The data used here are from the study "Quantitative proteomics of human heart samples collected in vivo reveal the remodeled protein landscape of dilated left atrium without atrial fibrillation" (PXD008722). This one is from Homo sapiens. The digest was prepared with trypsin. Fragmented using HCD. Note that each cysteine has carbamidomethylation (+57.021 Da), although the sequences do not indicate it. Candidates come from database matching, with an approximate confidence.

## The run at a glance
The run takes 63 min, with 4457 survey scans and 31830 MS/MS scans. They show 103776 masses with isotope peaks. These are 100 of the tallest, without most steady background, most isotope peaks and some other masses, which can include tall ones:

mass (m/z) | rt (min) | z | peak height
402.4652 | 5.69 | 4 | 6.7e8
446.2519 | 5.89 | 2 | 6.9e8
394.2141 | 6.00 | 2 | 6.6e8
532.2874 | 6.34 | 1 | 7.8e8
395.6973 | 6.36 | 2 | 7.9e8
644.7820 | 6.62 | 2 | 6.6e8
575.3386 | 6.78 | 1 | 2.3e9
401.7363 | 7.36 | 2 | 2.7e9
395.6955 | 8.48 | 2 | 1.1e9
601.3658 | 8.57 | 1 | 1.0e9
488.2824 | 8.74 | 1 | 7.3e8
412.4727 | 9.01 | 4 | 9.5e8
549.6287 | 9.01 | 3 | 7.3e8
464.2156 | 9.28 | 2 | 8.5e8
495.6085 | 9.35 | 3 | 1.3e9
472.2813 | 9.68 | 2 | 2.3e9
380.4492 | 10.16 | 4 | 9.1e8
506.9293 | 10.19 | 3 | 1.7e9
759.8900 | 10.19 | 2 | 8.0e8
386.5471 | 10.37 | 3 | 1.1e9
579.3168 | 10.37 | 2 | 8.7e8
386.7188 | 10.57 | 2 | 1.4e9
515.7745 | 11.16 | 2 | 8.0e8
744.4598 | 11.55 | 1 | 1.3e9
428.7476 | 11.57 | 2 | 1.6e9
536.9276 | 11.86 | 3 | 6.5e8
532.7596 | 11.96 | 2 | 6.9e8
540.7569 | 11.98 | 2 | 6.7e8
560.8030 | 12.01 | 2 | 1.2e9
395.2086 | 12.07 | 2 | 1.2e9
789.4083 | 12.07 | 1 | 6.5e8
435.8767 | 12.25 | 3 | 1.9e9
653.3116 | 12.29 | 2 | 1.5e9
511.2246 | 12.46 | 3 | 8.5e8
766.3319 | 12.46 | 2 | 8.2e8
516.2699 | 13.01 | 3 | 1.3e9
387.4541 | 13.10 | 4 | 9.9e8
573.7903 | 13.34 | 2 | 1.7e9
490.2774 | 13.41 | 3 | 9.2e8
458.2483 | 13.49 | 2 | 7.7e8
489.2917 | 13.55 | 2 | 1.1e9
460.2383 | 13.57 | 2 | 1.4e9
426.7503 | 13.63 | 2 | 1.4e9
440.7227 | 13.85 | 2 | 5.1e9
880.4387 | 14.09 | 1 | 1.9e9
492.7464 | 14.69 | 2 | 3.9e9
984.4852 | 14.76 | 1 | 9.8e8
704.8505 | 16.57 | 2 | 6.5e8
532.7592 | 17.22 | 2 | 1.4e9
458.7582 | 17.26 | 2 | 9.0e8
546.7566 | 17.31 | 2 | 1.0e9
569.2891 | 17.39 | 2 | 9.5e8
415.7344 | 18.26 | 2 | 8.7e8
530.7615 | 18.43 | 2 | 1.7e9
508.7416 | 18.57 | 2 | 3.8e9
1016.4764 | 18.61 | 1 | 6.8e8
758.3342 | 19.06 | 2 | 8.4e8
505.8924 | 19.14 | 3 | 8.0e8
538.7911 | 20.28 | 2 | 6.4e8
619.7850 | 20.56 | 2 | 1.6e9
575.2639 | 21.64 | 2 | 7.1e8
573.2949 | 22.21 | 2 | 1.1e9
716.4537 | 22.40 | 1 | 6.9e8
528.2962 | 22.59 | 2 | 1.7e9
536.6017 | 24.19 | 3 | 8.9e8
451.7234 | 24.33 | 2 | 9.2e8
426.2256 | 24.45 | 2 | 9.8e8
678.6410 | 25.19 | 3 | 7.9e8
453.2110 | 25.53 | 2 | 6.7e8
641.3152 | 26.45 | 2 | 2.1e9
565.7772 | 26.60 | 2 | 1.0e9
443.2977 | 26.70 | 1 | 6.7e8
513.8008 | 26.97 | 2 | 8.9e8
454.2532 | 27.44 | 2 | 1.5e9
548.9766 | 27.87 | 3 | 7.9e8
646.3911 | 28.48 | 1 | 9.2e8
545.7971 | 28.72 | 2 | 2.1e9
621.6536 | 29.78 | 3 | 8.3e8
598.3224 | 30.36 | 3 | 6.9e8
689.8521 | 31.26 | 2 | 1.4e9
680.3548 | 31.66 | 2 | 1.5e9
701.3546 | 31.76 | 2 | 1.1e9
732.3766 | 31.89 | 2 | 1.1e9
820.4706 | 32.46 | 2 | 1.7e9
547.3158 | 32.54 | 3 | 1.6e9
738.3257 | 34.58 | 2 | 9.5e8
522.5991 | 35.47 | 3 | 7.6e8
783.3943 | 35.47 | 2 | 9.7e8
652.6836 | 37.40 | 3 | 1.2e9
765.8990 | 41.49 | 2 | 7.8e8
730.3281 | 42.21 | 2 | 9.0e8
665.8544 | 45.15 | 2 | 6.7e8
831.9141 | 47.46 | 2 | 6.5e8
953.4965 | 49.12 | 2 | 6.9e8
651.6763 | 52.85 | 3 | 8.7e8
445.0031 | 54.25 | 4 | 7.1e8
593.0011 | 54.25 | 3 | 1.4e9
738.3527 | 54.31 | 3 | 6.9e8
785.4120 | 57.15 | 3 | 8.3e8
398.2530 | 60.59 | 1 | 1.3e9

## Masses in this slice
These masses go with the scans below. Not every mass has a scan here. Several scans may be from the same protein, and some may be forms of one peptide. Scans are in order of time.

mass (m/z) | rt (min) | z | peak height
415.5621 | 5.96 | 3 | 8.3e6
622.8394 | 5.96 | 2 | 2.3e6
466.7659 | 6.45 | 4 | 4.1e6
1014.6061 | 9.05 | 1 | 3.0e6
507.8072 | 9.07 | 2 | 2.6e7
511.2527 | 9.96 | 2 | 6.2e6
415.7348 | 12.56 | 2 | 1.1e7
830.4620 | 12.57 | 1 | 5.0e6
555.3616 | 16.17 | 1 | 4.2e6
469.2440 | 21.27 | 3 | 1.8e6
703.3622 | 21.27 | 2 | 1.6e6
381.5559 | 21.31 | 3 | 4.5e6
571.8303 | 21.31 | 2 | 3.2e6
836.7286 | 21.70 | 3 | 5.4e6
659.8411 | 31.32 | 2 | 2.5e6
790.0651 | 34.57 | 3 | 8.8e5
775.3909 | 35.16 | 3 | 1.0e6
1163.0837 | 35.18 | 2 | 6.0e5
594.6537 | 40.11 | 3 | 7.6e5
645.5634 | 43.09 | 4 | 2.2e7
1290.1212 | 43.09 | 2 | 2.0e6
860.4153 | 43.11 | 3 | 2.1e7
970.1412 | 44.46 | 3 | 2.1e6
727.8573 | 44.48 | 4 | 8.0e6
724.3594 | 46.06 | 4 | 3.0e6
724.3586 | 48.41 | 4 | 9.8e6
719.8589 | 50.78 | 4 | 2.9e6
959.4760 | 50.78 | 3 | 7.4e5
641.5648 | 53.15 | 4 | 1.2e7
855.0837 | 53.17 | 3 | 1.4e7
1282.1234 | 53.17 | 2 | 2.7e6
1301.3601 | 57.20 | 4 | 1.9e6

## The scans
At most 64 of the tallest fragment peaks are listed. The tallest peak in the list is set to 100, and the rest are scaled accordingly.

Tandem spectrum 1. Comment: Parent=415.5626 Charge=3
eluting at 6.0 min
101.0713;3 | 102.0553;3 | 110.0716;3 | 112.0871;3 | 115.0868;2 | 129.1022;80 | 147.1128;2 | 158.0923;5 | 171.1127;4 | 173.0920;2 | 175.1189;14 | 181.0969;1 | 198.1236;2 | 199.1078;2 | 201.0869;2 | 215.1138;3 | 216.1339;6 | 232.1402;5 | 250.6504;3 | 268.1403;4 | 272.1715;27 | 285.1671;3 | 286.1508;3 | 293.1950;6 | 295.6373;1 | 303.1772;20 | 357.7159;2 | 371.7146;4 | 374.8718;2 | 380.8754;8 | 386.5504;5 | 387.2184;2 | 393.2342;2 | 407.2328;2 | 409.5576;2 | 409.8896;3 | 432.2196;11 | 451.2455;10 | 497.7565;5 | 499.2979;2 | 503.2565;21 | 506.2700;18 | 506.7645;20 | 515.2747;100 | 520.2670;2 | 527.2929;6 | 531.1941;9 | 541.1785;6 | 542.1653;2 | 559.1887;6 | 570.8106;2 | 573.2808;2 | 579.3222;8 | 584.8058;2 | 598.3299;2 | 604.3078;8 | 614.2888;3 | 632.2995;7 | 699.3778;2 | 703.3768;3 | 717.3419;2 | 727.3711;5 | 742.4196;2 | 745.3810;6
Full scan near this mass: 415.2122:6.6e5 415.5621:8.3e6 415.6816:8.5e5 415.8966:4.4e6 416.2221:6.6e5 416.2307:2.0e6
Peak annotations: 515.2747: y9^2, 503.2565: y5, 506.7645: y9-NH3^2, 303.1772: y3, 506.2700: y9-H2O^2, 175.1189: y1, 432.2196: y4, 451.2455: y8^2, 579.3222: y10^2, 632.2995: y6, 216.1339: b2, 745.3810: y7, 527.2929: int QRLE, 158.0923: y1-NH3, 727.3711: y7-H2O, 386.5504: y10^3, 232.1402: y2, 371.7146: b6^2, 102.0553: imm(E), 250.6504: b4^2, 215.1138: y2-NH3, 112.0871: imm(R-NH3), 285.1671: y3-H2O, 286.1508: y3-NH3, 101.0713: imm(Q), 614.2888: y6-H2O, 409.8896: prec-NH3^3, 198.1236: b2-H2O, 742.4196: b6, 201.0869: int EA, 407.2328: b7^2, 409.5576: prec-H2O^3, 199.1078: b2-NH3, 570.8106: y10-NH3^2, 173.0920: int EA-CO
First choice: SKQRLEAEAGR, confident, 99%

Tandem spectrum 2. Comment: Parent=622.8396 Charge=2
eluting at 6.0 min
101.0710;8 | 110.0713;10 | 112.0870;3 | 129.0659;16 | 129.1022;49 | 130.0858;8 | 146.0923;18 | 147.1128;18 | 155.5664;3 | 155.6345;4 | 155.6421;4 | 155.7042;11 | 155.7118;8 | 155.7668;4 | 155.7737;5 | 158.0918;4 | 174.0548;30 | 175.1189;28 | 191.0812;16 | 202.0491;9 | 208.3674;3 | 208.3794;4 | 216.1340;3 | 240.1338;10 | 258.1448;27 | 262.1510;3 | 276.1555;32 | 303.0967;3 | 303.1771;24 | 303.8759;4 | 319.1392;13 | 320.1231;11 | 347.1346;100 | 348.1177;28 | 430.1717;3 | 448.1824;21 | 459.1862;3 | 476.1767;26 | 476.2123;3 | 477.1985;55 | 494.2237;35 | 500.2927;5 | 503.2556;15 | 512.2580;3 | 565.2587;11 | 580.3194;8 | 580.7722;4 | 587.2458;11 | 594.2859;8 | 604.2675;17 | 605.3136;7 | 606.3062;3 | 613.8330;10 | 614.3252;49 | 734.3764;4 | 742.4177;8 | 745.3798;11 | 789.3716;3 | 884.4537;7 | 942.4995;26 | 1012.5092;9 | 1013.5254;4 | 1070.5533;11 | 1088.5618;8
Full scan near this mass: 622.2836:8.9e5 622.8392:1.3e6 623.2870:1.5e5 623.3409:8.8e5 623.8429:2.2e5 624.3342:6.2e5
The same neutral mass as scan 1, in a different charge state and at about the same time. Shared peaks include scan 1's b2, b6, y1, y3, y5 and y7.
Peak annotations: 614.3252: prec-NH3^2, 175.1189: y1, 942.4995: b8, 303.1771: y3, 503.2556: y5, 745.3798: y7, 1070.5533: b10, 613.8330: prec-H2O^2, 1012.5092: y9-NH3, 742.4177: b6, 101.0710: imm(Q), 884.4537: y8-NH3, 500.2927: b4, 1013.5254: b9, 158.0918: y1-NH3, 216.1340: b2, 112.0870: imm(R-NH3)
First choice: SKQRLEAEAGR, confident, 99%

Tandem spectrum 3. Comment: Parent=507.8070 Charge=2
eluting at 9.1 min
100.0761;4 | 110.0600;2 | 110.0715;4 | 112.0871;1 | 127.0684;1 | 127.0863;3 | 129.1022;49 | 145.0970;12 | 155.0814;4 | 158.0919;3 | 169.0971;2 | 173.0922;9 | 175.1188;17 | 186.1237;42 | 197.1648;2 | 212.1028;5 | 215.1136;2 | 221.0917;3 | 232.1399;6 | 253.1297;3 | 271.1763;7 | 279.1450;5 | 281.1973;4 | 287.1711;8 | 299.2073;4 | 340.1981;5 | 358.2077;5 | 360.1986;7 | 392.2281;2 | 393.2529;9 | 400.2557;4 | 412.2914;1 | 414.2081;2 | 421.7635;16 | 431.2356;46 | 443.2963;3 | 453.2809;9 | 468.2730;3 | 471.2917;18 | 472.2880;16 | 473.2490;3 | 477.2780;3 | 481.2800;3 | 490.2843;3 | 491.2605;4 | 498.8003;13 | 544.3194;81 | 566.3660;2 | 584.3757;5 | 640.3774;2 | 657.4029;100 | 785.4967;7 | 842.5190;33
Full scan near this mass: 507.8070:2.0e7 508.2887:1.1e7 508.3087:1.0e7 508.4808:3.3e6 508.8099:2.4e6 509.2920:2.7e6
Peak annotations: 657.4029: y6, 544.3194: y5, 431.2356: y4, 186.1237: int GK, 842.5190: y8, 471.2917: b5, 175.1188: y1, 472.2880: y9^2, 421.7635: y8^2, 498.8003: prec-H2O^2, 145.0970: a2, 453.2809: b5-H2O, 173.0922: b2, 393.2529: y7^2, 287.1711: int TGK, 360.1986: y3, 785.4967: y7, 232.1399: y2, 584.3757: b6, 340.1981: b4-H2O, 358.2077: b4, 212.1028: b3-H2O, 299.2073: int GKL, 400.2557: int TGKL, 155.0814: b2-H2O, 443.2963: a5, 158.0919: y1-NH3, 414.2081: y4-NH3, 215.1136: y2-NH3, 640.3774: y6-NH3, 566.3660: b6-H2O, 412.2914: int GKLI, 112.0871: imm(R-NH3)
First choice: ATGKLIAQGR, confident, 99%

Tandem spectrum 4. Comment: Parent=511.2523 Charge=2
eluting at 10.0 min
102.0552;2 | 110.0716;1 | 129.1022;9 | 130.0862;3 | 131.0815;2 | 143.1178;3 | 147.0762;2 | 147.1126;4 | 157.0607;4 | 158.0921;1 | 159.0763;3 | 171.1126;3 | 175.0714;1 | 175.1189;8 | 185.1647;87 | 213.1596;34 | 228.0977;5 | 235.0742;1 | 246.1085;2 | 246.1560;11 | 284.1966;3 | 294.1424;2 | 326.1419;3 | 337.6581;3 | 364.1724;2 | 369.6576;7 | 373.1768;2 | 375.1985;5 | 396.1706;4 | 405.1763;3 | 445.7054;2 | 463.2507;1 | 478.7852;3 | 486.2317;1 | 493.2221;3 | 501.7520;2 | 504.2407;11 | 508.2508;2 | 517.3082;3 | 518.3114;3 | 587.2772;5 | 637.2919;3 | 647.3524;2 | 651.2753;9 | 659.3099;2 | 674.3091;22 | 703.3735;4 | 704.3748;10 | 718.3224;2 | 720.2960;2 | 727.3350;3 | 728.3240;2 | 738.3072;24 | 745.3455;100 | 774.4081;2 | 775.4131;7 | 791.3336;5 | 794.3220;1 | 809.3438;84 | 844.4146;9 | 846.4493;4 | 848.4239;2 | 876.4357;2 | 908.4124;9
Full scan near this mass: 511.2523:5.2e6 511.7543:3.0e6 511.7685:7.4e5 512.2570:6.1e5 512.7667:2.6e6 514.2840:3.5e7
Peak annotations: 745.3455: y7-CH4SO, 185.1647: a2, 809.3438: y7, 213.1596: b2, 738.3072: y6, 674.3091: y6-CH4SO, 504.2407: y4, 246.1560: y2, 651.2753: y5, 908.4124: y8, 844.4146: y8-CH4SO, 175.1189: y1, 369.6576: y6^2, 587.2772: y5-CH4SO, 375.1985: y3, 791.3336: y7-H2O, 396.1706: y7-H2O^2, 159.0763: int AS, 326.1419: y5^2, 284.1966: b3, 405.1763: y7^2, 143.1178: int VA-CO, 337.6581: y6-CH4SO^2, 171.1126: int VA, 373.1768: y7-CH4SO^2, 131.0815: int AS-CO, 294.1424: y5-CH4SO^2, 102.0552: imm(E), 445.7054: y8-H2O^2, 720.2960: y6-H2O, 235.0742: int SM(+15.99), 486.2317: y4-H2O, 158.0921: y1-NH3
First choice: LVASM(+15.99)EEAR, confident, 99%

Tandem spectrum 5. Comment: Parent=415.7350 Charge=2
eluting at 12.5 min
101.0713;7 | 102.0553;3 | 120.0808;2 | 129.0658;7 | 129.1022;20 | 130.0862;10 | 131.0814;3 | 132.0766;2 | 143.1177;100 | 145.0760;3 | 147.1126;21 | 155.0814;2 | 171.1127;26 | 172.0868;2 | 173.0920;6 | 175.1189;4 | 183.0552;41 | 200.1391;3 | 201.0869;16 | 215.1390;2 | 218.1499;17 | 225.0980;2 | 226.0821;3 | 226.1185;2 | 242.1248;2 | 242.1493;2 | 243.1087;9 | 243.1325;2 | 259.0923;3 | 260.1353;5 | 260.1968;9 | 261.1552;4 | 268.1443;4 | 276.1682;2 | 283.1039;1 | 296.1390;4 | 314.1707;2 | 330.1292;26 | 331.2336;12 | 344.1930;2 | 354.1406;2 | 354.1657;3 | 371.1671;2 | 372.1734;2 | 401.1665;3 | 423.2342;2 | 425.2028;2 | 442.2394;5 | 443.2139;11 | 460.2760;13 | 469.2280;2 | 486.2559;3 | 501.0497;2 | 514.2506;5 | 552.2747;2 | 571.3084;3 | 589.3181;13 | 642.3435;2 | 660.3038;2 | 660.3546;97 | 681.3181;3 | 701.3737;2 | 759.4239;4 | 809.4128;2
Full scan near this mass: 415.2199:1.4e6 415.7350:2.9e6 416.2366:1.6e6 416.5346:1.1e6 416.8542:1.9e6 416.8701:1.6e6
Peak annotations: 143.1177: a2, 660.3546: y6, 330.1292: int AEE, 171.1127: b2, 147.1126: y1, 129.1022: y1-H2O, 218.1499: y2, 201.0869: int AE, 460.2760: y4, 589.3181: y5, 331.2336: y3, 443.2139: int AEEL, 130.0862: y1-NH3, 173.0920: int AE-CO, 759.4239: y7, 571.3084: y5-H2O, 259.0923: int EE, 354.1657: int EEL-H2O, 102.0553: imm(E), 200.1391: y2-H2O, 243.1325: int EL, 372.1734: int EEL, 242.1493: b3, 314.1707: int ELA, 642.3435: y6-H2O, 215.1390: int EL-CO
First choice: AVAEELAK, confident, 99%

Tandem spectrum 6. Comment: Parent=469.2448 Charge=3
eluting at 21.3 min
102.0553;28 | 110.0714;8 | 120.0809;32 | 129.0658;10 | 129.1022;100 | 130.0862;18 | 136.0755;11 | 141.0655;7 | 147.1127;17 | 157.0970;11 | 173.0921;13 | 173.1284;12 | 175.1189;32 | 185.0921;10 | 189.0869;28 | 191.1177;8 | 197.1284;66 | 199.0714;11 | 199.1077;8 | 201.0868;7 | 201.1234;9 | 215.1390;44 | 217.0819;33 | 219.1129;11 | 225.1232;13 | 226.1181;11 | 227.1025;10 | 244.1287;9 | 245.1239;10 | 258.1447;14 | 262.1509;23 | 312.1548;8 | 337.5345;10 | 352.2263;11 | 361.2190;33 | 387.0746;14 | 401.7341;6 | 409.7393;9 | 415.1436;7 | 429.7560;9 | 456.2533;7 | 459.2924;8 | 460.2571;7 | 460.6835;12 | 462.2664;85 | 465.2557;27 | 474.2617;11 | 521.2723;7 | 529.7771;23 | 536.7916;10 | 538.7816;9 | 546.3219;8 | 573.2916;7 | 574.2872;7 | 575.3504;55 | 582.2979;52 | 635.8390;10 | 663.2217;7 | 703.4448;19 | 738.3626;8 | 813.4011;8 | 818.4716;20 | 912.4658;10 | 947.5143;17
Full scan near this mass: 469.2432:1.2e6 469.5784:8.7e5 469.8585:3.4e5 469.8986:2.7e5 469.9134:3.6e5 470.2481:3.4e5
Peak annotations: 462.2664: y4, 575.3504: y5, 582.2979: y10^2, 215.1390: a2, 217.0819: int SE, 361.2190: y3, 175.1189: y1, 189.0869: int SE-CO, 102.0553: a1, 465.2557: y8-H2O^2, 262.1509: y2, 529.7771: y9-H2O^2, 818.4716: y7, 703.4448: y6, 947.5143: y8, 225.1232: b2-H2O, 173.1284: int LS-CO, 352.2263: y6^2, 474.2617: y8^2, 199.0714: int SE-H2O, 245.1239: y2-NH3, 244.1287: int DK, 538.7816: y9^2, 201.1234: int LS, 409.7393: y7^2, 312.1548: b3-H2O, 573.2916: y10-H2O^2
First choice: ELSEEDKLTVSR, confident, 99%

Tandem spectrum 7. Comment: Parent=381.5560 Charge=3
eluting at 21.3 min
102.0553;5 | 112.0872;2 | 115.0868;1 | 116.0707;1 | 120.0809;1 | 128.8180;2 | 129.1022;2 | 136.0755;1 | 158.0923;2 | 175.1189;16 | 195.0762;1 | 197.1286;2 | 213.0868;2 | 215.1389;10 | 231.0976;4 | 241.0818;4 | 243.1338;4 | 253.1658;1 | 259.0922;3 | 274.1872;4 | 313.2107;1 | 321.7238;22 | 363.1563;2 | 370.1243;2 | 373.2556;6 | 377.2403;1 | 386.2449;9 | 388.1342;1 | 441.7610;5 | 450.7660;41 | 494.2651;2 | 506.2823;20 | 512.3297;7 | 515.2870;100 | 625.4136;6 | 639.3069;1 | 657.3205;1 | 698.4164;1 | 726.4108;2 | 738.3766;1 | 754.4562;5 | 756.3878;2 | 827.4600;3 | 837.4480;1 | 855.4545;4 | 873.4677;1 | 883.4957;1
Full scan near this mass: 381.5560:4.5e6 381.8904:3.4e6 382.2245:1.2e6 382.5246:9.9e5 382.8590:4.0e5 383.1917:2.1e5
Peak annotations: 515.2870: y8^2, 450.7660: y7^2, 321.7238: y5^2, 506.2823: y8-H2O^2, 175.1189: y1, 215.1389: a2, 386.2449: y6^2, 512.3297: y4-NH3, 373.2556: y3, 625.4136: y5-NH3, 441.7610: y7-H2O^2, 102.0553: imm(E), 754.4562: y6-NH3, 243.1338: b2, 231.0976: int EE-CO, 241.0818: int EE-H2O, 274.1872: y2, 259.0922: int EE, 158.0923: y1-NH3, 112.0872: imm(R-NH3), 370.1243: int EEE-H2O, 313.2107: y5-NH3^2, 377.2403: y6-H2O^2, 883.4957: y7-NH3, 388.1342: int EEE
First choice: IEEEIRVVR, confident, 99%

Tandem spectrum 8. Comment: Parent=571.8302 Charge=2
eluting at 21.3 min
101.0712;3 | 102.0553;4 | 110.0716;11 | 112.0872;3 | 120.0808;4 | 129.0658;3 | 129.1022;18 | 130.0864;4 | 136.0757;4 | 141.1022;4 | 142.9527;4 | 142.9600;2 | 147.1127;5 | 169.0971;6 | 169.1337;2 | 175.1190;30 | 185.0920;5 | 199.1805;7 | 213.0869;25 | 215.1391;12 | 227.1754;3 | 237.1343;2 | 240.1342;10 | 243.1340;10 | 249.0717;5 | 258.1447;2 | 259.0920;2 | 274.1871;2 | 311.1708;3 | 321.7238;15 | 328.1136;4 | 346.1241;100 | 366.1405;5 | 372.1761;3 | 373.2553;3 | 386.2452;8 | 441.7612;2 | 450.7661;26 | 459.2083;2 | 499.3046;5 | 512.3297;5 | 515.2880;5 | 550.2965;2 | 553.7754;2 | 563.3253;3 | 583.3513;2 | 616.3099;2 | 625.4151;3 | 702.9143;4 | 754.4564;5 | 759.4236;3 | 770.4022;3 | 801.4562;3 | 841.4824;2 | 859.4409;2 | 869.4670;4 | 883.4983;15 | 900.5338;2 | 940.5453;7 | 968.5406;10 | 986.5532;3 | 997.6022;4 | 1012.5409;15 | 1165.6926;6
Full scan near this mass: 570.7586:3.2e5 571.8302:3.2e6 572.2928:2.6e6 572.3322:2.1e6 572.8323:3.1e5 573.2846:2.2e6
The same neutral mass as scan 7, in a different charge state and at about the same time. Shared peaks include that scan's b2, y1, y2, y3, y5^2, y6^2, y7^2 and y8^2.
Peak annotations: 175.1190: y1, 450.7661: y7^2, 321.7238: y5^2, 883.4983: y7-NH3, 1012.5409: y8-NH3, 215.1391: a2, 968.5406: b8, 243.1340: b2, 386.2452: y6^2, 940.5453: a8, 512.3297: y4-NH3, 515.2880: y8^2, 754.4564: y6-NH3, 102.0553: imm(E), 869.4670: b7, 625.4151: y5-NH3, 373.2553: y3, 770.4022: b6, 112.0872: imm(R-NH3), 372.1761: b3, 441.7612: y7-H2O^2, 841.4824: a7, 274.1871: y2, 900.5338: y7
First choice: IEEEIRVVR, confident, 99%

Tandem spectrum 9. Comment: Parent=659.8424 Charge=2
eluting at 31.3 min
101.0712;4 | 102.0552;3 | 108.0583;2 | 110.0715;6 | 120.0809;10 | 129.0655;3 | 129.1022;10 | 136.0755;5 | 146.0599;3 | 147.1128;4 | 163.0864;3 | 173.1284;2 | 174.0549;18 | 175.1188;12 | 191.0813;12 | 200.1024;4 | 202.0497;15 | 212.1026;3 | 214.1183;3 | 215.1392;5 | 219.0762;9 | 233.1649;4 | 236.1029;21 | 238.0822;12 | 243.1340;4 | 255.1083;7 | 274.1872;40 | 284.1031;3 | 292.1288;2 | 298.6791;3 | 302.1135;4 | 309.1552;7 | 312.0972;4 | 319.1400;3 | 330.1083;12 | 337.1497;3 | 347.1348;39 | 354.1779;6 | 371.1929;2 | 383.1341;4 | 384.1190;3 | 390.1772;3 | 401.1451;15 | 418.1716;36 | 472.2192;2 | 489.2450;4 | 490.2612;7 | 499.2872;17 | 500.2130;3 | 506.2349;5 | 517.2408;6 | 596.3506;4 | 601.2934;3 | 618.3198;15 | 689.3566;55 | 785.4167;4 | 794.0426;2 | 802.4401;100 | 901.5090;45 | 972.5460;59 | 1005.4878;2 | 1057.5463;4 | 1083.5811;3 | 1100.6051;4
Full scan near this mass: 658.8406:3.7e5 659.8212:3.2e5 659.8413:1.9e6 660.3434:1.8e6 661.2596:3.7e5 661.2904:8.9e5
Peak annotations: 802.4401: y7, 972.5460: y9, 689.3566: y6, 901.5090: y8, 274.1872: y2, 347.1348: b2, 418.1716: b3, 401.1451: b3-NH3, 618.3198: y5, 330.1083: b2-NH3, 175.1188: y1, 191.0813: a1, 490.2612: y4, 517.2408: b4, 1100.6051: y10, 101.0712: imm(Q), 200.1024: int QA, 785.4167: y7-NH3, 489.2450: a4, 390.1772: a3, 319.1400: a2, 500.2130: b4-NH3, 1083.5811: y10-NH3, 601.2934: y5-NH3
First choice: W(+31.99)QAVLAQTDVR, probable, 90%

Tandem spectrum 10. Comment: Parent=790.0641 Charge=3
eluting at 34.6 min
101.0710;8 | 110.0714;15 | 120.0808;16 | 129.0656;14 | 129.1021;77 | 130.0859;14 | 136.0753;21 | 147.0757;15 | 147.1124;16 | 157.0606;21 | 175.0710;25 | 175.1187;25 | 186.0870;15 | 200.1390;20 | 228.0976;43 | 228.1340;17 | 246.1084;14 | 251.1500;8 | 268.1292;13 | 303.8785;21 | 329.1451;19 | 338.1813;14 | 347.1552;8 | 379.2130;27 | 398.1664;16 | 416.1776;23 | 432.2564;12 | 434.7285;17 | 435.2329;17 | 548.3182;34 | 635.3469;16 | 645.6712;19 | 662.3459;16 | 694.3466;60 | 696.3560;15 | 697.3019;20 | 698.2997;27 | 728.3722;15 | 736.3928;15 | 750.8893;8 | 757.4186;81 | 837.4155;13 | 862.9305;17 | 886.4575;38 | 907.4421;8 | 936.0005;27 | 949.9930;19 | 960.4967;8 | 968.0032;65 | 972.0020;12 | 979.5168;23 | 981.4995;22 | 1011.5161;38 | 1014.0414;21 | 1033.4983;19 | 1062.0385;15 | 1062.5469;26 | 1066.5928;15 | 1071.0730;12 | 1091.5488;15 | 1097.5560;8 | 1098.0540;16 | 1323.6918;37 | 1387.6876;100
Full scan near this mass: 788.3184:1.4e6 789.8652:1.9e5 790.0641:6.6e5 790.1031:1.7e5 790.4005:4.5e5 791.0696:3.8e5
Peak annotations: 1387.6876: y12, 757.4186: y6, 968.0032: y17^2, 694.3466: y12^2, 228.0976: b3-H2O, 1011.5161: y18^2, 886.4575: y7, 1323.6918: y12-CH4SO, 548.3182: int PISHL, 936.0005: y17-CH4SO^2, 379.2130: y6^2, 1062.5469: y19^2 iso1, 175.0710: b2, 175.1187: y1, 416.1776: b5-H2O, 979.5168: y18-CH4SO^2, 981.4995: b10, 157.0606: b2-H2O, 329.1451: b4-H2O, 1033.4983: y8, 862.9305: y15^2, 435.2329: int PISH, 434.7285: y7-H2O^2, 662.3459: y12-CH4SO^2, 110.0714: imm(H), 1062.0385: y19^2, 147.0757: a2, 338.1813: int ISH, 246.1084: b3, 432.2564: y3, 251.1500: int HL, 750.8893: y13^2, 347.1552: b4
First choice: SSATSPISHLPGSLM(+15.99)EPVEKER, confident, 98%

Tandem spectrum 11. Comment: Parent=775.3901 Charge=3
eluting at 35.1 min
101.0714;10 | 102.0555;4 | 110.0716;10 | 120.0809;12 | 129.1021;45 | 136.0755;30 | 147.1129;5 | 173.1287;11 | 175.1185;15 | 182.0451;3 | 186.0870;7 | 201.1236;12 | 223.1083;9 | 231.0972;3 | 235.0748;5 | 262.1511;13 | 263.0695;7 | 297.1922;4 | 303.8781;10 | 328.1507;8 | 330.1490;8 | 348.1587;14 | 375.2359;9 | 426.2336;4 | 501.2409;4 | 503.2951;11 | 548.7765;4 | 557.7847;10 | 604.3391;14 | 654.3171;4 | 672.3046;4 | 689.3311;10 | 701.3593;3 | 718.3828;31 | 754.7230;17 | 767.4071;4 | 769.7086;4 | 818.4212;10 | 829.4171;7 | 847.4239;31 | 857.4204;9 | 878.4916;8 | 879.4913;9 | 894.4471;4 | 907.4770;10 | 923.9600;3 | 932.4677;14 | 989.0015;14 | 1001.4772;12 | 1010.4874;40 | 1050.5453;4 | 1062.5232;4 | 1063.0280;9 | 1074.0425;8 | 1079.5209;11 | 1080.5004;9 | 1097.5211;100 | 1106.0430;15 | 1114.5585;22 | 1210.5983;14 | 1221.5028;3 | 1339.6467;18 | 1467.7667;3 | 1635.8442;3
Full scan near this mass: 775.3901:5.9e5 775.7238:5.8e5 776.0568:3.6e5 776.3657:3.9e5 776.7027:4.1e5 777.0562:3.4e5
Peak annotations: 1097.5211: y9, 1010.4874: y8, 718.3828: y6, 847.4239: y7, 136.0755: imm(Y), 1114.5585: b10, 1339.6467: y11, 1106.0430: y19^2, 175.1185: y1, 932.4677: y16^2, 348.1587: b3, 989.0015: y17^2, 1210.5983: y10, 604.3391: y5, 262.1511: y2, 201.1236: b2, 1079.5209: y9-H2O, 503.2951: y4, 173.1287: a2, 557.7847: b10^2, 818.4212: y14^2, 101.0714: imm(Q), 689.3311: b6, 1080.5004: y9-NH3, 375.2359: y3, 1063.0280: y18^2 iso1, 857.4204: b8, 1074.0425: y19-CH4SO^2, 330.1490: b3-H2O, 829.4171: y7-H2O, 235.0748: int SM(+15.99), 102.0555: imm(E), 297.1922: int PAK, 1062.5232: y18^2, 672.3046: b6-NH3, 426.2336: int PAKE, 548.7765: b10-H2O^2, 769.7086: prec-NH3^3, 1635.8442: y14, 701.3593: y6-NH3, 923.9600: y16-NH3^2, 1467.7667: y12
First choice: ISM(+15.99)INNPAKEISYENTQISR, confident, 99%

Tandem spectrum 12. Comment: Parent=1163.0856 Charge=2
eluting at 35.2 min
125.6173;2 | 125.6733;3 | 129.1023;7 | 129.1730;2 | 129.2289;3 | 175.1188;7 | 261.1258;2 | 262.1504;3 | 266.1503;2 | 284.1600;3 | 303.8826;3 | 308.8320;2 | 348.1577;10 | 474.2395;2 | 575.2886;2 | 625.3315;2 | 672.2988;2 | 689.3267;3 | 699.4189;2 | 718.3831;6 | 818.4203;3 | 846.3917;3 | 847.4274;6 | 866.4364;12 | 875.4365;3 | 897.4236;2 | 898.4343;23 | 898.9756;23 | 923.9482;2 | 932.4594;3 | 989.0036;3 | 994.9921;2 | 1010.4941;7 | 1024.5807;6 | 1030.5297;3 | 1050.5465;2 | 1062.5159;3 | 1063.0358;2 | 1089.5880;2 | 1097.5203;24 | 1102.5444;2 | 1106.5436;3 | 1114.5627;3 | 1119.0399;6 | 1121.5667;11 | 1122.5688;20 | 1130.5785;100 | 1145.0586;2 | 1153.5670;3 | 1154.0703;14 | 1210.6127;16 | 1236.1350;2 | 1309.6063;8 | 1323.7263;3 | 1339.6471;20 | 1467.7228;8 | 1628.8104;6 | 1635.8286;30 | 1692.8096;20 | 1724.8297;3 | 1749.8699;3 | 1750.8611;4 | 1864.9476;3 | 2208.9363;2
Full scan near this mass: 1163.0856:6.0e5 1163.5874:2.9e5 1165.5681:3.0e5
Peak annotations: 1130.5785: prec-CH4SO^2, 1635.8286: y14, 1097.5203: y9, 1339.6471: y11, 1210.6127: y10, 1154.0703: prec-NH3^2, 866.4364: y15-H2O^2, 348.1577: b3, 1010.4941: y8, 175.1188: y1, 718.3831: y6, 847.4274: y7, 1750.8611: y15 iso1, 875.4365: y15^2, 818.4203: y14^2, 989.0036: y17^2, 1153.5670: prec-H2O^2, 1114.5627: b10, 932.4594: y16^2, 1749.8699: y15, 284.1600: b3-CH4SO, 1062.5159: y18^2, 262.1504: y2, 689.3267: b6, 923.9482: y16-NH3^2, 672.2988: b6-NH3, 575.2886: b5, 625.3315: b6-CH4SO
First choice: ISM(+15.99)INNPAKEISYENTQISR selected as M+1, confident, 99%

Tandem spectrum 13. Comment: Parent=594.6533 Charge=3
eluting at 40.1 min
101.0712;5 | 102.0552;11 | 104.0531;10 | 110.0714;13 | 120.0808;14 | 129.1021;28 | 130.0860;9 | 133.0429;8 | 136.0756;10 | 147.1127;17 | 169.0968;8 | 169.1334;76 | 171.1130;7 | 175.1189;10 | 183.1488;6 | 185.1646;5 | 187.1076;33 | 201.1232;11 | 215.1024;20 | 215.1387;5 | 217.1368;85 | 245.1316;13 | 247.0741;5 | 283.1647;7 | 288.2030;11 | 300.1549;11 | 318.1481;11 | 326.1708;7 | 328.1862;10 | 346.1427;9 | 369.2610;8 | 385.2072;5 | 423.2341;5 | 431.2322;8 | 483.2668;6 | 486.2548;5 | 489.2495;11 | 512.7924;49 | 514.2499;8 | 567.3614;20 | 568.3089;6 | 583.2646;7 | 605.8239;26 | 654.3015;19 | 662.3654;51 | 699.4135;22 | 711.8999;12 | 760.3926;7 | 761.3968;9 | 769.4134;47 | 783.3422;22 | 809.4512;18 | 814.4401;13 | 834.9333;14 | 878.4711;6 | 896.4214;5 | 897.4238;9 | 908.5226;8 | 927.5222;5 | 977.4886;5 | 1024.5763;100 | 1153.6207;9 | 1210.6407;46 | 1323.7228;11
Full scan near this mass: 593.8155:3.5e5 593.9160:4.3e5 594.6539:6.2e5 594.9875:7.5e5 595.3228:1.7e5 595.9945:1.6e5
Peak annotations: 1024.5763: y9, 217.1368: a2, 662.3654: y12^2, 512.7924: y9^2, 769.4134: y14^2, 1210.6407: y11, 187.1076: int N(+0.98)V-CO, 129.1021: y1-H2O, 605.8239: y11^2, 699.4135: y6, 215.1024: int N(+0.98)V, 147.1127: y1, 834.9333: y15^2, 245.1316: b2, 814.4401: y7, 711.8999: y13^2, 1323.7228: y12, 300.1549: int IGE, 102.0552: imm(E), 104.0531: imm(M), 328.1862: int N(+0.98)VI, 346.1427: int MN(+0.98)V, 130.0860: y1-NH3, 1153.6207: y10, 326.1708: int PID, 171.1130: int IG, 568.3089: y10-H2O^2, 385.2072: int N(+0.98)VIG, 927.5222: y8, 247.0741: int MN(+0.98)
First choice: IMN(+0.98)VIGEPIDERGPIK, confident, 99%

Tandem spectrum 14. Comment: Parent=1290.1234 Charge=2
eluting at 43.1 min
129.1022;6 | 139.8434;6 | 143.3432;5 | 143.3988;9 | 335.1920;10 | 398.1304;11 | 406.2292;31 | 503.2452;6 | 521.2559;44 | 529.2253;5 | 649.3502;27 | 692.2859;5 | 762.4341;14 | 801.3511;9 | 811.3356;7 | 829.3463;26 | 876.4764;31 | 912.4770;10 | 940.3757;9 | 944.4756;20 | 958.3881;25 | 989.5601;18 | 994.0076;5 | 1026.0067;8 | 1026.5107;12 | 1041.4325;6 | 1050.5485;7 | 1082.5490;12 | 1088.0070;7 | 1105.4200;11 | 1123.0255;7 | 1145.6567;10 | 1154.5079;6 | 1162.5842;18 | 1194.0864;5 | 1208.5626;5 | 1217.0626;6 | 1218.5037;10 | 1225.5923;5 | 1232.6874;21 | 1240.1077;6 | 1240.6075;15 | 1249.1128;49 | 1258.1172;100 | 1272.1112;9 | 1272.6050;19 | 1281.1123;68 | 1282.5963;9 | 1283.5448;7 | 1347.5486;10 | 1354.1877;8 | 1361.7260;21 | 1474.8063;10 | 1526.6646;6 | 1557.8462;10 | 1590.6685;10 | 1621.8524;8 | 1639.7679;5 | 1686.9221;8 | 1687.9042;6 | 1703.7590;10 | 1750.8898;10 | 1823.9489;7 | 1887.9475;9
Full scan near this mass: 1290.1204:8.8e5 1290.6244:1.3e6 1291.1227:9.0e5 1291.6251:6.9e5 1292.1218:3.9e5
Peak annotations: 1258.1172: prec-CH4SO^2, 1281.1123: prec-H2O^2, 521.2559: y5, 406.2292: y4, 876.4764: y8, 649.3502: y6, 829.3463: b7, 958.3881: b8, 1232.6874: y12, 1361.7260: y13, 944.4756: y17^2, 989.5601: y9, 762.4341: y7, 1082.5490: y19^2, 1026.5107: y18^2 iso1, 398.1304: b4-H2O, 1105.4200: b9, 1590.6685: b14, 335.1920: y3, 1557.8462: y15-CH4SO, 1145.6567: y11, 1347.5486: b11, 1474.8063: y14, 912.4770: y17-CH4SO^2, 1218.5037: b10, 1750.8898: y16, 1703.7590: b15, 801.3511: a7, 1887.9475: y17, 940.3757: b8-H2O, 1026.0067: y18^2, 1621.8524: y15, 1823.9489: y17-CH4SO, 811.3356: b7-H2O, 1050.5485: y19-CH4SO^2, 1283.5448: b11-CH4SO, 1123.0255: b20^2, 129.1022: y1-H2O, 503.2452: y5-H2O, 1526.6646: b14-CH4SO, 1154.5079: b10-CH4SO, 1217.0626: b22^2, 692.2859: b6, 529.2253: b5, 1225.5923: y22^2, 994.0076: y18-CH4SO^2
First choice: EGNDLYHEM(+15.99)IESGVINLKDATSK, confident, 99%

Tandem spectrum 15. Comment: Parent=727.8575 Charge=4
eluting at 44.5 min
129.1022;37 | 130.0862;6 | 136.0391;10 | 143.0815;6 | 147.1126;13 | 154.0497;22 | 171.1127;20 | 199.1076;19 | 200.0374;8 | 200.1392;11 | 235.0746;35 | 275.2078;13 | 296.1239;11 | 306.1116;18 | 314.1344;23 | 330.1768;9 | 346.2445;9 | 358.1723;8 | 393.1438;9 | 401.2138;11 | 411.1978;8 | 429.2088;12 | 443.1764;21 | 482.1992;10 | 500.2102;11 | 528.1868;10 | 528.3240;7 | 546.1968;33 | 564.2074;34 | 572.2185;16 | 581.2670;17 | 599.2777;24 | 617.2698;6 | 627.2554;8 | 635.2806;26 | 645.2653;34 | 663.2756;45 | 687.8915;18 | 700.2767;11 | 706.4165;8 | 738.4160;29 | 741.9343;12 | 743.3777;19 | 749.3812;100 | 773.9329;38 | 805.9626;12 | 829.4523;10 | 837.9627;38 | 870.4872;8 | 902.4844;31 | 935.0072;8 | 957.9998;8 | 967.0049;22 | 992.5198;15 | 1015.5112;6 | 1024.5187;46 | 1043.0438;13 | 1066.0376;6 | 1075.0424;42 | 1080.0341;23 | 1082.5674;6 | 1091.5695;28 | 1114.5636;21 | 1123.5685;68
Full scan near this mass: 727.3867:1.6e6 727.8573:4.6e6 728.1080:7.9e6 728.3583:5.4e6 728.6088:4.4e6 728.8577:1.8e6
Peak annotations: 749.3812: y20^3, 1123.5685: y20^2, 1024.5187: y18^2, 663.2756: b8, 1075.0424: y19^2, 773.9329: y14^2, 837.9627: y15^2, 129.1022: y1-H2O, 235.0746: b2, 564.2074: b7, 645.2653: b8-H2O, 546.1968: b7-H2O, 902.4844: y16^2, 738.4160: y13^2, 1091.5695: y20-CH4SO^2, 635.2806: a8, 599.2777: b8-CH4SO, 314.1344: int PTD, 967.0049: y17^2, 1114.5636: y20-H2O^2, 443.1764: int PTDE, 171.1127: int GL, 199.1076: int PT, 687.8915: y12^2, 306.1116: b3, 572.2185: int PTDEE, 992.5198: y18-CH4SO^2, 147.1126: y1, 1043.0438: y19-CH4SO^2, 275.2078: y2, 741.9343: y14-CH4SO^2, 805.9626: y15-CH4SO^2, 700.2767: int PTDEEQ, 500.2102: b7-CH4SO, 296.1239: int PTD-H2O, 200.1392: int AK, 829.4523: y15-NH3^2, 346.2445: y3, 393.1438: b4, 358.1723: int QATG, 706.4165: y13-CH4SO^2, 870.4872: y16-CH4SO^2, 935.0072: y17-CH4SO^2, 957.9998: y17-H2O^2, 1066.0376: y19-H2O^2, 143.0815: int AA, 1015.5112: y18-H2O^2, 130.0862: y1-NH3
First choice: SM(+15.99)ASGGGVPTDEEQATGLEREIM(+15.99)LAAKK, confident, 99%

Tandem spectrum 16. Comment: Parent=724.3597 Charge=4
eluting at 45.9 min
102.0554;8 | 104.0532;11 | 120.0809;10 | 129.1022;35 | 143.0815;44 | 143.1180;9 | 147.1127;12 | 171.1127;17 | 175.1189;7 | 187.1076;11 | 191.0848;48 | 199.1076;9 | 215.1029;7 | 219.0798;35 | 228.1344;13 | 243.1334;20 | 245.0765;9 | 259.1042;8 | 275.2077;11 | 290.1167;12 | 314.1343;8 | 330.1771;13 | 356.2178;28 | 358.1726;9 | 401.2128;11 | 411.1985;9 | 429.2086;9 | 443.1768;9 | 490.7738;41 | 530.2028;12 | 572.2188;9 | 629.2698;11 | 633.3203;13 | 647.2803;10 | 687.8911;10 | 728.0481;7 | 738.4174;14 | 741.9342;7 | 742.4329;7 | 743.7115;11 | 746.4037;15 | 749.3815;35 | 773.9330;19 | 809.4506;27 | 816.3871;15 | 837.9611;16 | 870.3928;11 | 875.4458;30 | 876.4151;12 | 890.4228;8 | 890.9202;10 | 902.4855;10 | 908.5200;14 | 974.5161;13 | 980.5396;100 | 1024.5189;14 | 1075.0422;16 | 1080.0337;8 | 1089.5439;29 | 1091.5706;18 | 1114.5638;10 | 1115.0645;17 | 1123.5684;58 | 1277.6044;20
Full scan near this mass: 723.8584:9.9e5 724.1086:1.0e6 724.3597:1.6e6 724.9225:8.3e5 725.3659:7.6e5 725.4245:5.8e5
Peak annotations: 1123.5684: y20^2, 191.0848: a2, 749.3815: y20^3, 129.1022: y1-H2O, 219.0798: b2, 773.9330: y14^2, 1091.5706: y20-CH4SO^2, 1115.0645: y20-NH3^2, 837.9611: y15^2, 1075.0422: y19^2, 738.4174: y13^2, 1024.5189: y18^2, 147.1127: y1, 290.1167: b3, 530.2028: b7-H2O, 104.0532: imm(M), 275.2077: y2, 629.2698: b8-H2O, 647.2803: b8, 1114.5638: y20-H2O^2, 687.8911: y12^2, 902.4855: y16^2, 572.2188: int PTDEE, 358.1726: int QATG, 443.1768: int PTDE, 102.0554: imm(E), 259.1042: int SGGG, 314.1343: int PTD, 742.4329: y14-CH4SO^2 iso1, 741.9342: y14-CH4SO^2
First choice: SMASGGGVPTDEEQATGLEREIM(+15.99)LAAKK selected as M+2, probable, 90%

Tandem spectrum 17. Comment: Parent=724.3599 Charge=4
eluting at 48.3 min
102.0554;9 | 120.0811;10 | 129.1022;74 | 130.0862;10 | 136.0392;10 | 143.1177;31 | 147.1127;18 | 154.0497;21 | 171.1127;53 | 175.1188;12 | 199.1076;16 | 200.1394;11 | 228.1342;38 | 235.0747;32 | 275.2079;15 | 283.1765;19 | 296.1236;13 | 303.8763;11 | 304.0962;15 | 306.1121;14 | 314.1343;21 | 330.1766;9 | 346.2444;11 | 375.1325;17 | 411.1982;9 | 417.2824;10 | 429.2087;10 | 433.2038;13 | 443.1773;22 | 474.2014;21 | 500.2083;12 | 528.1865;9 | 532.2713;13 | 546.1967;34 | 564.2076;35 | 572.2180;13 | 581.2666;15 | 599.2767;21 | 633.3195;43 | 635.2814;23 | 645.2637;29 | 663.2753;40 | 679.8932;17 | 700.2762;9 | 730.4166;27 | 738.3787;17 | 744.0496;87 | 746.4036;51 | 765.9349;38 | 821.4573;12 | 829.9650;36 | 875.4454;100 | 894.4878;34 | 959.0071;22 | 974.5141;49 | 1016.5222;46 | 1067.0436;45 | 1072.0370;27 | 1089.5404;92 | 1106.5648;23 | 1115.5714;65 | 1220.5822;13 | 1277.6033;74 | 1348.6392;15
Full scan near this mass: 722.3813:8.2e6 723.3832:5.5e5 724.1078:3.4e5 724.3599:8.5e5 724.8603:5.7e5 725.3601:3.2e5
Peak annotations: 744.0496: y20^3, 129.1022: y1-H2O, 1115.5714: y20^2, 171.1127: int GL, 1016.5222: y18^2, 1067.0436: y19^2, 663.2753: b8, 765.9349: y14^2, 829.9650: y15^2, 564.2076: b7, 894.4878: y16^2, 546.1967: b7-H2O, 235.0747: b2, 143.1177: int GL-CO, 645.2637: b8-H2O, 730.4166: y13^2, 635.2814: a8, 1106.5648: y20-H2O^2, 443.1773: int PTDE, 959.0071: y17^2, 314.1343: int PTD, 599.2767: b8-CH4SO, 147.1127: y1, 679.8932: y12^2, 375.1325: b4-H2O, 199.1076: int PT, 275.2079: y2, 306.1121: b3, 572.2180: int PTDEE, 296.1236: int PTD-H2O, 821.4573: y15-NH3^2, 500.2083: b7-CH4SO, 200.1394: int AK, 346.2444: y3, 417.2824: y4, 130.0862: y1-NH3, 102.0554: imm(E), 700.2762: int PTDEEQ
First choice: SM(+15.99)ASGGGVPTDEEQATGLEREIMLAAKK selected as M+2, confident, 99%

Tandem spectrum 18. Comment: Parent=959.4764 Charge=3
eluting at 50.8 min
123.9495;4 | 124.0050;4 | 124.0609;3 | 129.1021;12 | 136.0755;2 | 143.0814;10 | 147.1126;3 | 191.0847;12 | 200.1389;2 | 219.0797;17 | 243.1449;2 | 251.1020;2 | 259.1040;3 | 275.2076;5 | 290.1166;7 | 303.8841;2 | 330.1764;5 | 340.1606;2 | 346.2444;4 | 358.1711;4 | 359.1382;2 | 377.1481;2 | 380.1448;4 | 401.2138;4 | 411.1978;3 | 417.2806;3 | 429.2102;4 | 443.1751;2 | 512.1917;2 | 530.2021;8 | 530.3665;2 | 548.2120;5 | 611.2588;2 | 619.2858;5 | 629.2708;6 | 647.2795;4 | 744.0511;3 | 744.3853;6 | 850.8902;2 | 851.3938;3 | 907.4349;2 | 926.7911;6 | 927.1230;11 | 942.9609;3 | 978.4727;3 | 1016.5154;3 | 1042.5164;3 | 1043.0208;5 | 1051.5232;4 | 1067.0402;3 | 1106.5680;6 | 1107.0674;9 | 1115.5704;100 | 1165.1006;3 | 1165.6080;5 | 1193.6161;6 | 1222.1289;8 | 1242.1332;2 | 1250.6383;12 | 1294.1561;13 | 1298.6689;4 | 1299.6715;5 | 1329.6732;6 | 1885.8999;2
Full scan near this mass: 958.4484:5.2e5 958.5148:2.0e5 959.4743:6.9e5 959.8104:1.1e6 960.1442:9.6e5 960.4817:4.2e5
Against scan 15, this peptide measures about 31.99 Da lighter. The peaks in common include that scan's y1, y2 and y3.
Peak annotations: 1115.5704: y20^2, 219.0797: b2, 1294.1561: y25^2, 191.0847: a2, 129.1021: y1-H2O, 1250.6383: y24^2, 143.0814: int AA, 1107.0674: y20-NH3^2, 530.2021: b7-H2O, 1222.1289: y23^2, 290.1166: b3, 1193.6161: y22^2, 1329.6732: y26^2, 1106.5680: y20-H2O^2, 629.2708: b8-H2O, 619.2858: a8, 1165.6080: y21^2 iso1, 275.2076: y2, 548.2120: b7, 358.1711: int QATG, 647.2795: b8, 346.2444: y3, 417.2806: y4, 147.1126: y1, 259.1040: int SGGG, 1067.0402: y19^2, 1165.1006: y21^2, 1016.5154: y18^2, 377.1481: b4, 530.3665: y5, 200.1389: int AK, 1242.1332: y24-NH3^2, 359.1382: b4-H2O, 443.1751: int PTDE
First choice: SMASGGGVPTDEEQATGLEREIMLAAKK, confident, 99%

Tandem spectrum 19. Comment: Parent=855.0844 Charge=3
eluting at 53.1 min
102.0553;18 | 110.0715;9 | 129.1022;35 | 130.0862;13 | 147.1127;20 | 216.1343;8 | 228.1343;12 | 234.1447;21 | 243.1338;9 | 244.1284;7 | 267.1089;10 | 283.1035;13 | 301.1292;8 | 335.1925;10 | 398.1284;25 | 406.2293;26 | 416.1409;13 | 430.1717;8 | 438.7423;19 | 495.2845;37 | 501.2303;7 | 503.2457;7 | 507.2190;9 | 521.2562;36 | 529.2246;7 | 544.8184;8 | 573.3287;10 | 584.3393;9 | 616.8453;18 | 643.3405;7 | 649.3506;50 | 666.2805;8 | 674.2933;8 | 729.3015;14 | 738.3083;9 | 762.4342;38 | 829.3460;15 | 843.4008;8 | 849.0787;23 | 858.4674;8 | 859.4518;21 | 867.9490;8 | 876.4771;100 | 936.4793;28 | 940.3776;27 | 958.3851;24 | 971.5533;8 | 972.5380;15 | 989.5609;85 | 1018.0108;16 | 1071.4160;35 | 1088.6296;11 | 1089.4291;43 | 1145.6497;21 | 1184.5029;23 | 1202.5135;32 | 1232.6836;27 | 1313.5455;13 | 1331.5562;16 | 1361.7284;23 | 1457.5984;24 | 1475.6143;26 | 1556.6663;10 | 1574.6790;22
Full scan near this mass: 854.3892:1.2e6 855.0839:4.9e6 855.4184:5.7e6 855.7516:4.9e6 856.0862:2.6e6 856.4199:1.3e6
Compared with scan 14, this peptide measures about 16.00 Da lighter. Recurring here: that scan's y5, y6, y7, y8, y9, y11, y12 and y13. Shifted by that mass, divided by the ion's charge: that scan's b9 to 1089.4291, b10 to 1202.5135, b11 to 1331.5562, b14 to 1574.6790, y17^2 to 936.4793.
Peak annotations: 876.4771: y8, 989.5609: y9, 649.3506: y6, 1089.4291: b9, 762.4342: y7, 495.2845: y9^2, 521.2562: y5, 1071.4160: b9-H2O, 129.1022: y1-H2O, 1202.5135: b10, 936.4793: y17^2, 1232.6836: y12, 940.3776: b8-H2O, 406.2293: y4, 1475.6143: b13, 398.1284: b4-H2O, 1457.5984: b13-H2O, 958.3851: b8, 1184.5029: b10-H2O, 849.0787: prec-H2O^3, 1361.7284: y13, 1574.6790: b14, 859.4518: y8-NH3, 234.1447: y2, 1145.6497: y11, 147.1127: y1, 438.7423: y8^2, 102.0553: a1, 616.8453: y12^2, 1018.0108: y18^2, 1331.5562: b11, 829.3460: b7, 972.5380: y9-NH3, 729.3015: b13-H2O^2, 283.1035: b3-H2O, 416.1409: b4, 1313.5455: b11-H2O, 130.0862: y1-NH3, 228.1343: int IN, 1088.6296: y10, 335.1925: y3, 1556.6663: b14-H2O, 573.3287: y11^2, 267.1089: int HE, 738.3083: b13^2, 243.1338: int IE, 110.0715: imm(H), 867.9490: y16^2, 216.1343: y2-H2O, 858.4674: y8-H2O, 301.1292: int YH, 971.5533: y9-H2O, 544.8184: y10^2, 430.1717: int YHE, 666.2805: b11^2, 244.1284: int KD, 529.2246: b5, 503.2457: y5-H2O, 501.2303: a5
First choice: EGNDLYHEMIESGVINLKDATSK, confident, 99%

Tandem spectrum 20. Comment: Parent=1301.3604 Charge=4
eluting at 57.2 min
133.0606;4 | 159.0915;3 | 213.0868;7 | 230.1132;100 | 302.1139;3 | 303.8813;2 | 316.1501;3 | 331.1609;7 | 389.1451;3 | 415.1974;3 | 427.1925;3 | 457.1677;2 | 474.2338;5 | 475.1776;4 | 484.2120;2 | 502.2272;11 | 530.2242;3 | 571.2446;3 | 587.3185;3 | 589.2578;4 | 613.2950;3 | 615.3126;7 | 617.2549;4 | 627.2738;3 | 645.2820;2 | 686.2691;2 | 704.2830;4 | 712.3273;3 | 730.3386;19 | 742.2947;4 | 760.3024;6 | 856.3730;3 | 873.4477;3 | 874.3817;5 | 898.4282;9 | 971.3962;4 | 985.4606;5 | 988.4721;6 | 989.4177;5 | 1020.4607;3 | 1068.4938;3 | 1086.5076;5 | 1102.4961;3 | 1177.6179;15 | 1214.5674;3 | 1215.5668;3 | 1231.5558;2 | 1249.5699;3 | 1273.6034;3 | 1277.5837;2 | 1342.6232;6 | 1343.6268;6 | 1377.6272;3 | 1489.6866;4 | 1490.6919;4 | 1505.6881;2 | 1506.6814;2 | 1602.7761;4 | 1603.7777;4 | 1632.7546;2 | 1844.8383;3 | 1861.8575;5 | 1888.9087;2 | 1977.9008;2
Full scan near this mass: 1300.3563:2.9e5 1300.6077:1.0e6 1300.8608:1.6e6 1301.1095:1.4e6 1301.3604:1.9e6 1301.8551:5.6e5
Peak annotations: nothing assigned
First choice: no confident match

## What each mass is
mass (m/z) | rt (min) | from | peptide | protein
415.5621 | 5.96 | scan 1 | SKQRLEAEAGR | PLEC
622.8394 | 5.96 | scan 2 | SKQRLEAEAGR | PLEC
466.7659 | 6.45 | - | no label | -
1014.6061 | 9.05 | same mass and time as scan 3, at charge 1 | ATGKLIAQGR | ACOT13
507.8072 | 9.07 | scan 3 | ATGKLIAQGR | ACOT13
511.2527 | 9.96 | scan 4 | LVASM(+15.99)EEAR | PLEC
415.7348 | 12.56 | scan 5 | AVAEELAK | TBRG4
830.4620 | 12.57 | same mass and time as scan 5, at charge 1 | AVAEELAK | TBRG4
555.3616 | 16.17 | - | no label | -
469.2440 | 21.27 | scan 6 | ELSEEDKLTVSR | ATP5F1B
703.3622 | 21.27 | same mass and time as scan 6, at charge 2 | ELSEEDKLTVSR | ATP5F1B
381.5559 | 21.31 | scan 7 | IEEEIRVVR | PLEC
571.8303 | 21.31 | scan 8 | IEEEIRVVR | PLEC
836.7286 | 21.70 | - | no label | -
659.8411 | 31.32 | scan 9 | W(+31.99)QAVLAQTDVR | PLEC
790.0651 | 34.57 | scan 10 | SSATSPISHLPGSLM(+15.99)EPVEKER | TBRG4
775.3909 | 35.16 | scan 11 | ISM(+15.99)INNPAKEISYENTQISR | UGGT1
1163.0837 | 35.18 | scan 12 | ISM(+15.99)INNPAKEISYENTQISR selected as M+1 | UGGT1
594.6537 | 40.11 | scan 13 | IMN(+0.98)VIGEPIDERGPIK | ATP5F1B
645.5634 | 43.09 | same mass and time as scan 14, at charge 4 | EGNDLYHEM(+15.99)IESGVINLKDATSK | ATP5F1B
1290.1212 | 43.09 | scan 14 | EGNDLYHEM(+15.99)IESGVINLKDATSK | ATP5F1B
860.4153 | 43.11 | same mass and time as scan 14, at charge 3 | EGNDLYHEM(+15.99)IESGVINLKDATSK | ATP5F1B
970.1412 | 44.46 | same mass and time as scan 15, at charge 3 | SM(+15.99)ASGGGVPTDEEQATGLEREIM(+15.99)LAAKK | COX5B
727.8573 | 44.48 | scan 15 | SM(+15.99)ASGGGVPTDEEQATGLEREIM(+15.99)LAAKK | COX5B
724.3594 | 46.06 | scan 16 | SMASGGGVPTDEEQATGLEREIM(+15.99)LAAKK selected as M+2 | COX5B
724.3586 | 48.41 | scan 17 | SM(+15.99)ASGGGVPTDEEQATGLEREIMLAAKK selected as M+2 | COX5B
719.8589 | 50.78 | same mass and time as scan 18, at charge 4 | SMASGGGVPTDEEQATGLEREIMLAAKK | COX5B
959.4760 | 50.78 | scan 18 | SMASGGGVPTDEEQATGLEREIMLAAKK | COX5B
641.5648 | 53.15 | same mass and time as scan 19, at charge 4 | EGNDLYHEMIESGVINLKDATSK | ATP5F1B
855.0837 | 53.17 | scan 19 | EGNDLYHEMIESGVINLKDATSK | ATP5F1B
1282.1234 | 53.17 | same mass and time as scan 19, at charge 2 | EGNDLYHEMIESGVINLKDATSK | ATP5F1B
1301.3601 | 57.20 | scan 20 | no label | -

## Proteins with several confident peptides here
- Scans 1, 2, 4, 7, 8 and 9: 4 peptides of Plectin (PLEC, Q15149). These scans cover residues 1325-1335, 1587-1595, 1922-1932 and 2685-2693 of its 4684 residues.
- Scans 5 and 10: 2 peptides of FAST kinase domain-containing protein 4 (TBRG4, Q969Z0). These scans cover residues 41-62 and 624-631 of its 631 residues.
- Scans 6, 13, 14 and 19: 3 peptides of ATP synthase F(1) complex subunit beta, mitochondrial (ATP5F1B, P06576). These scans cover residues 144-159, 242-264 and 445-456 of its 529 residues.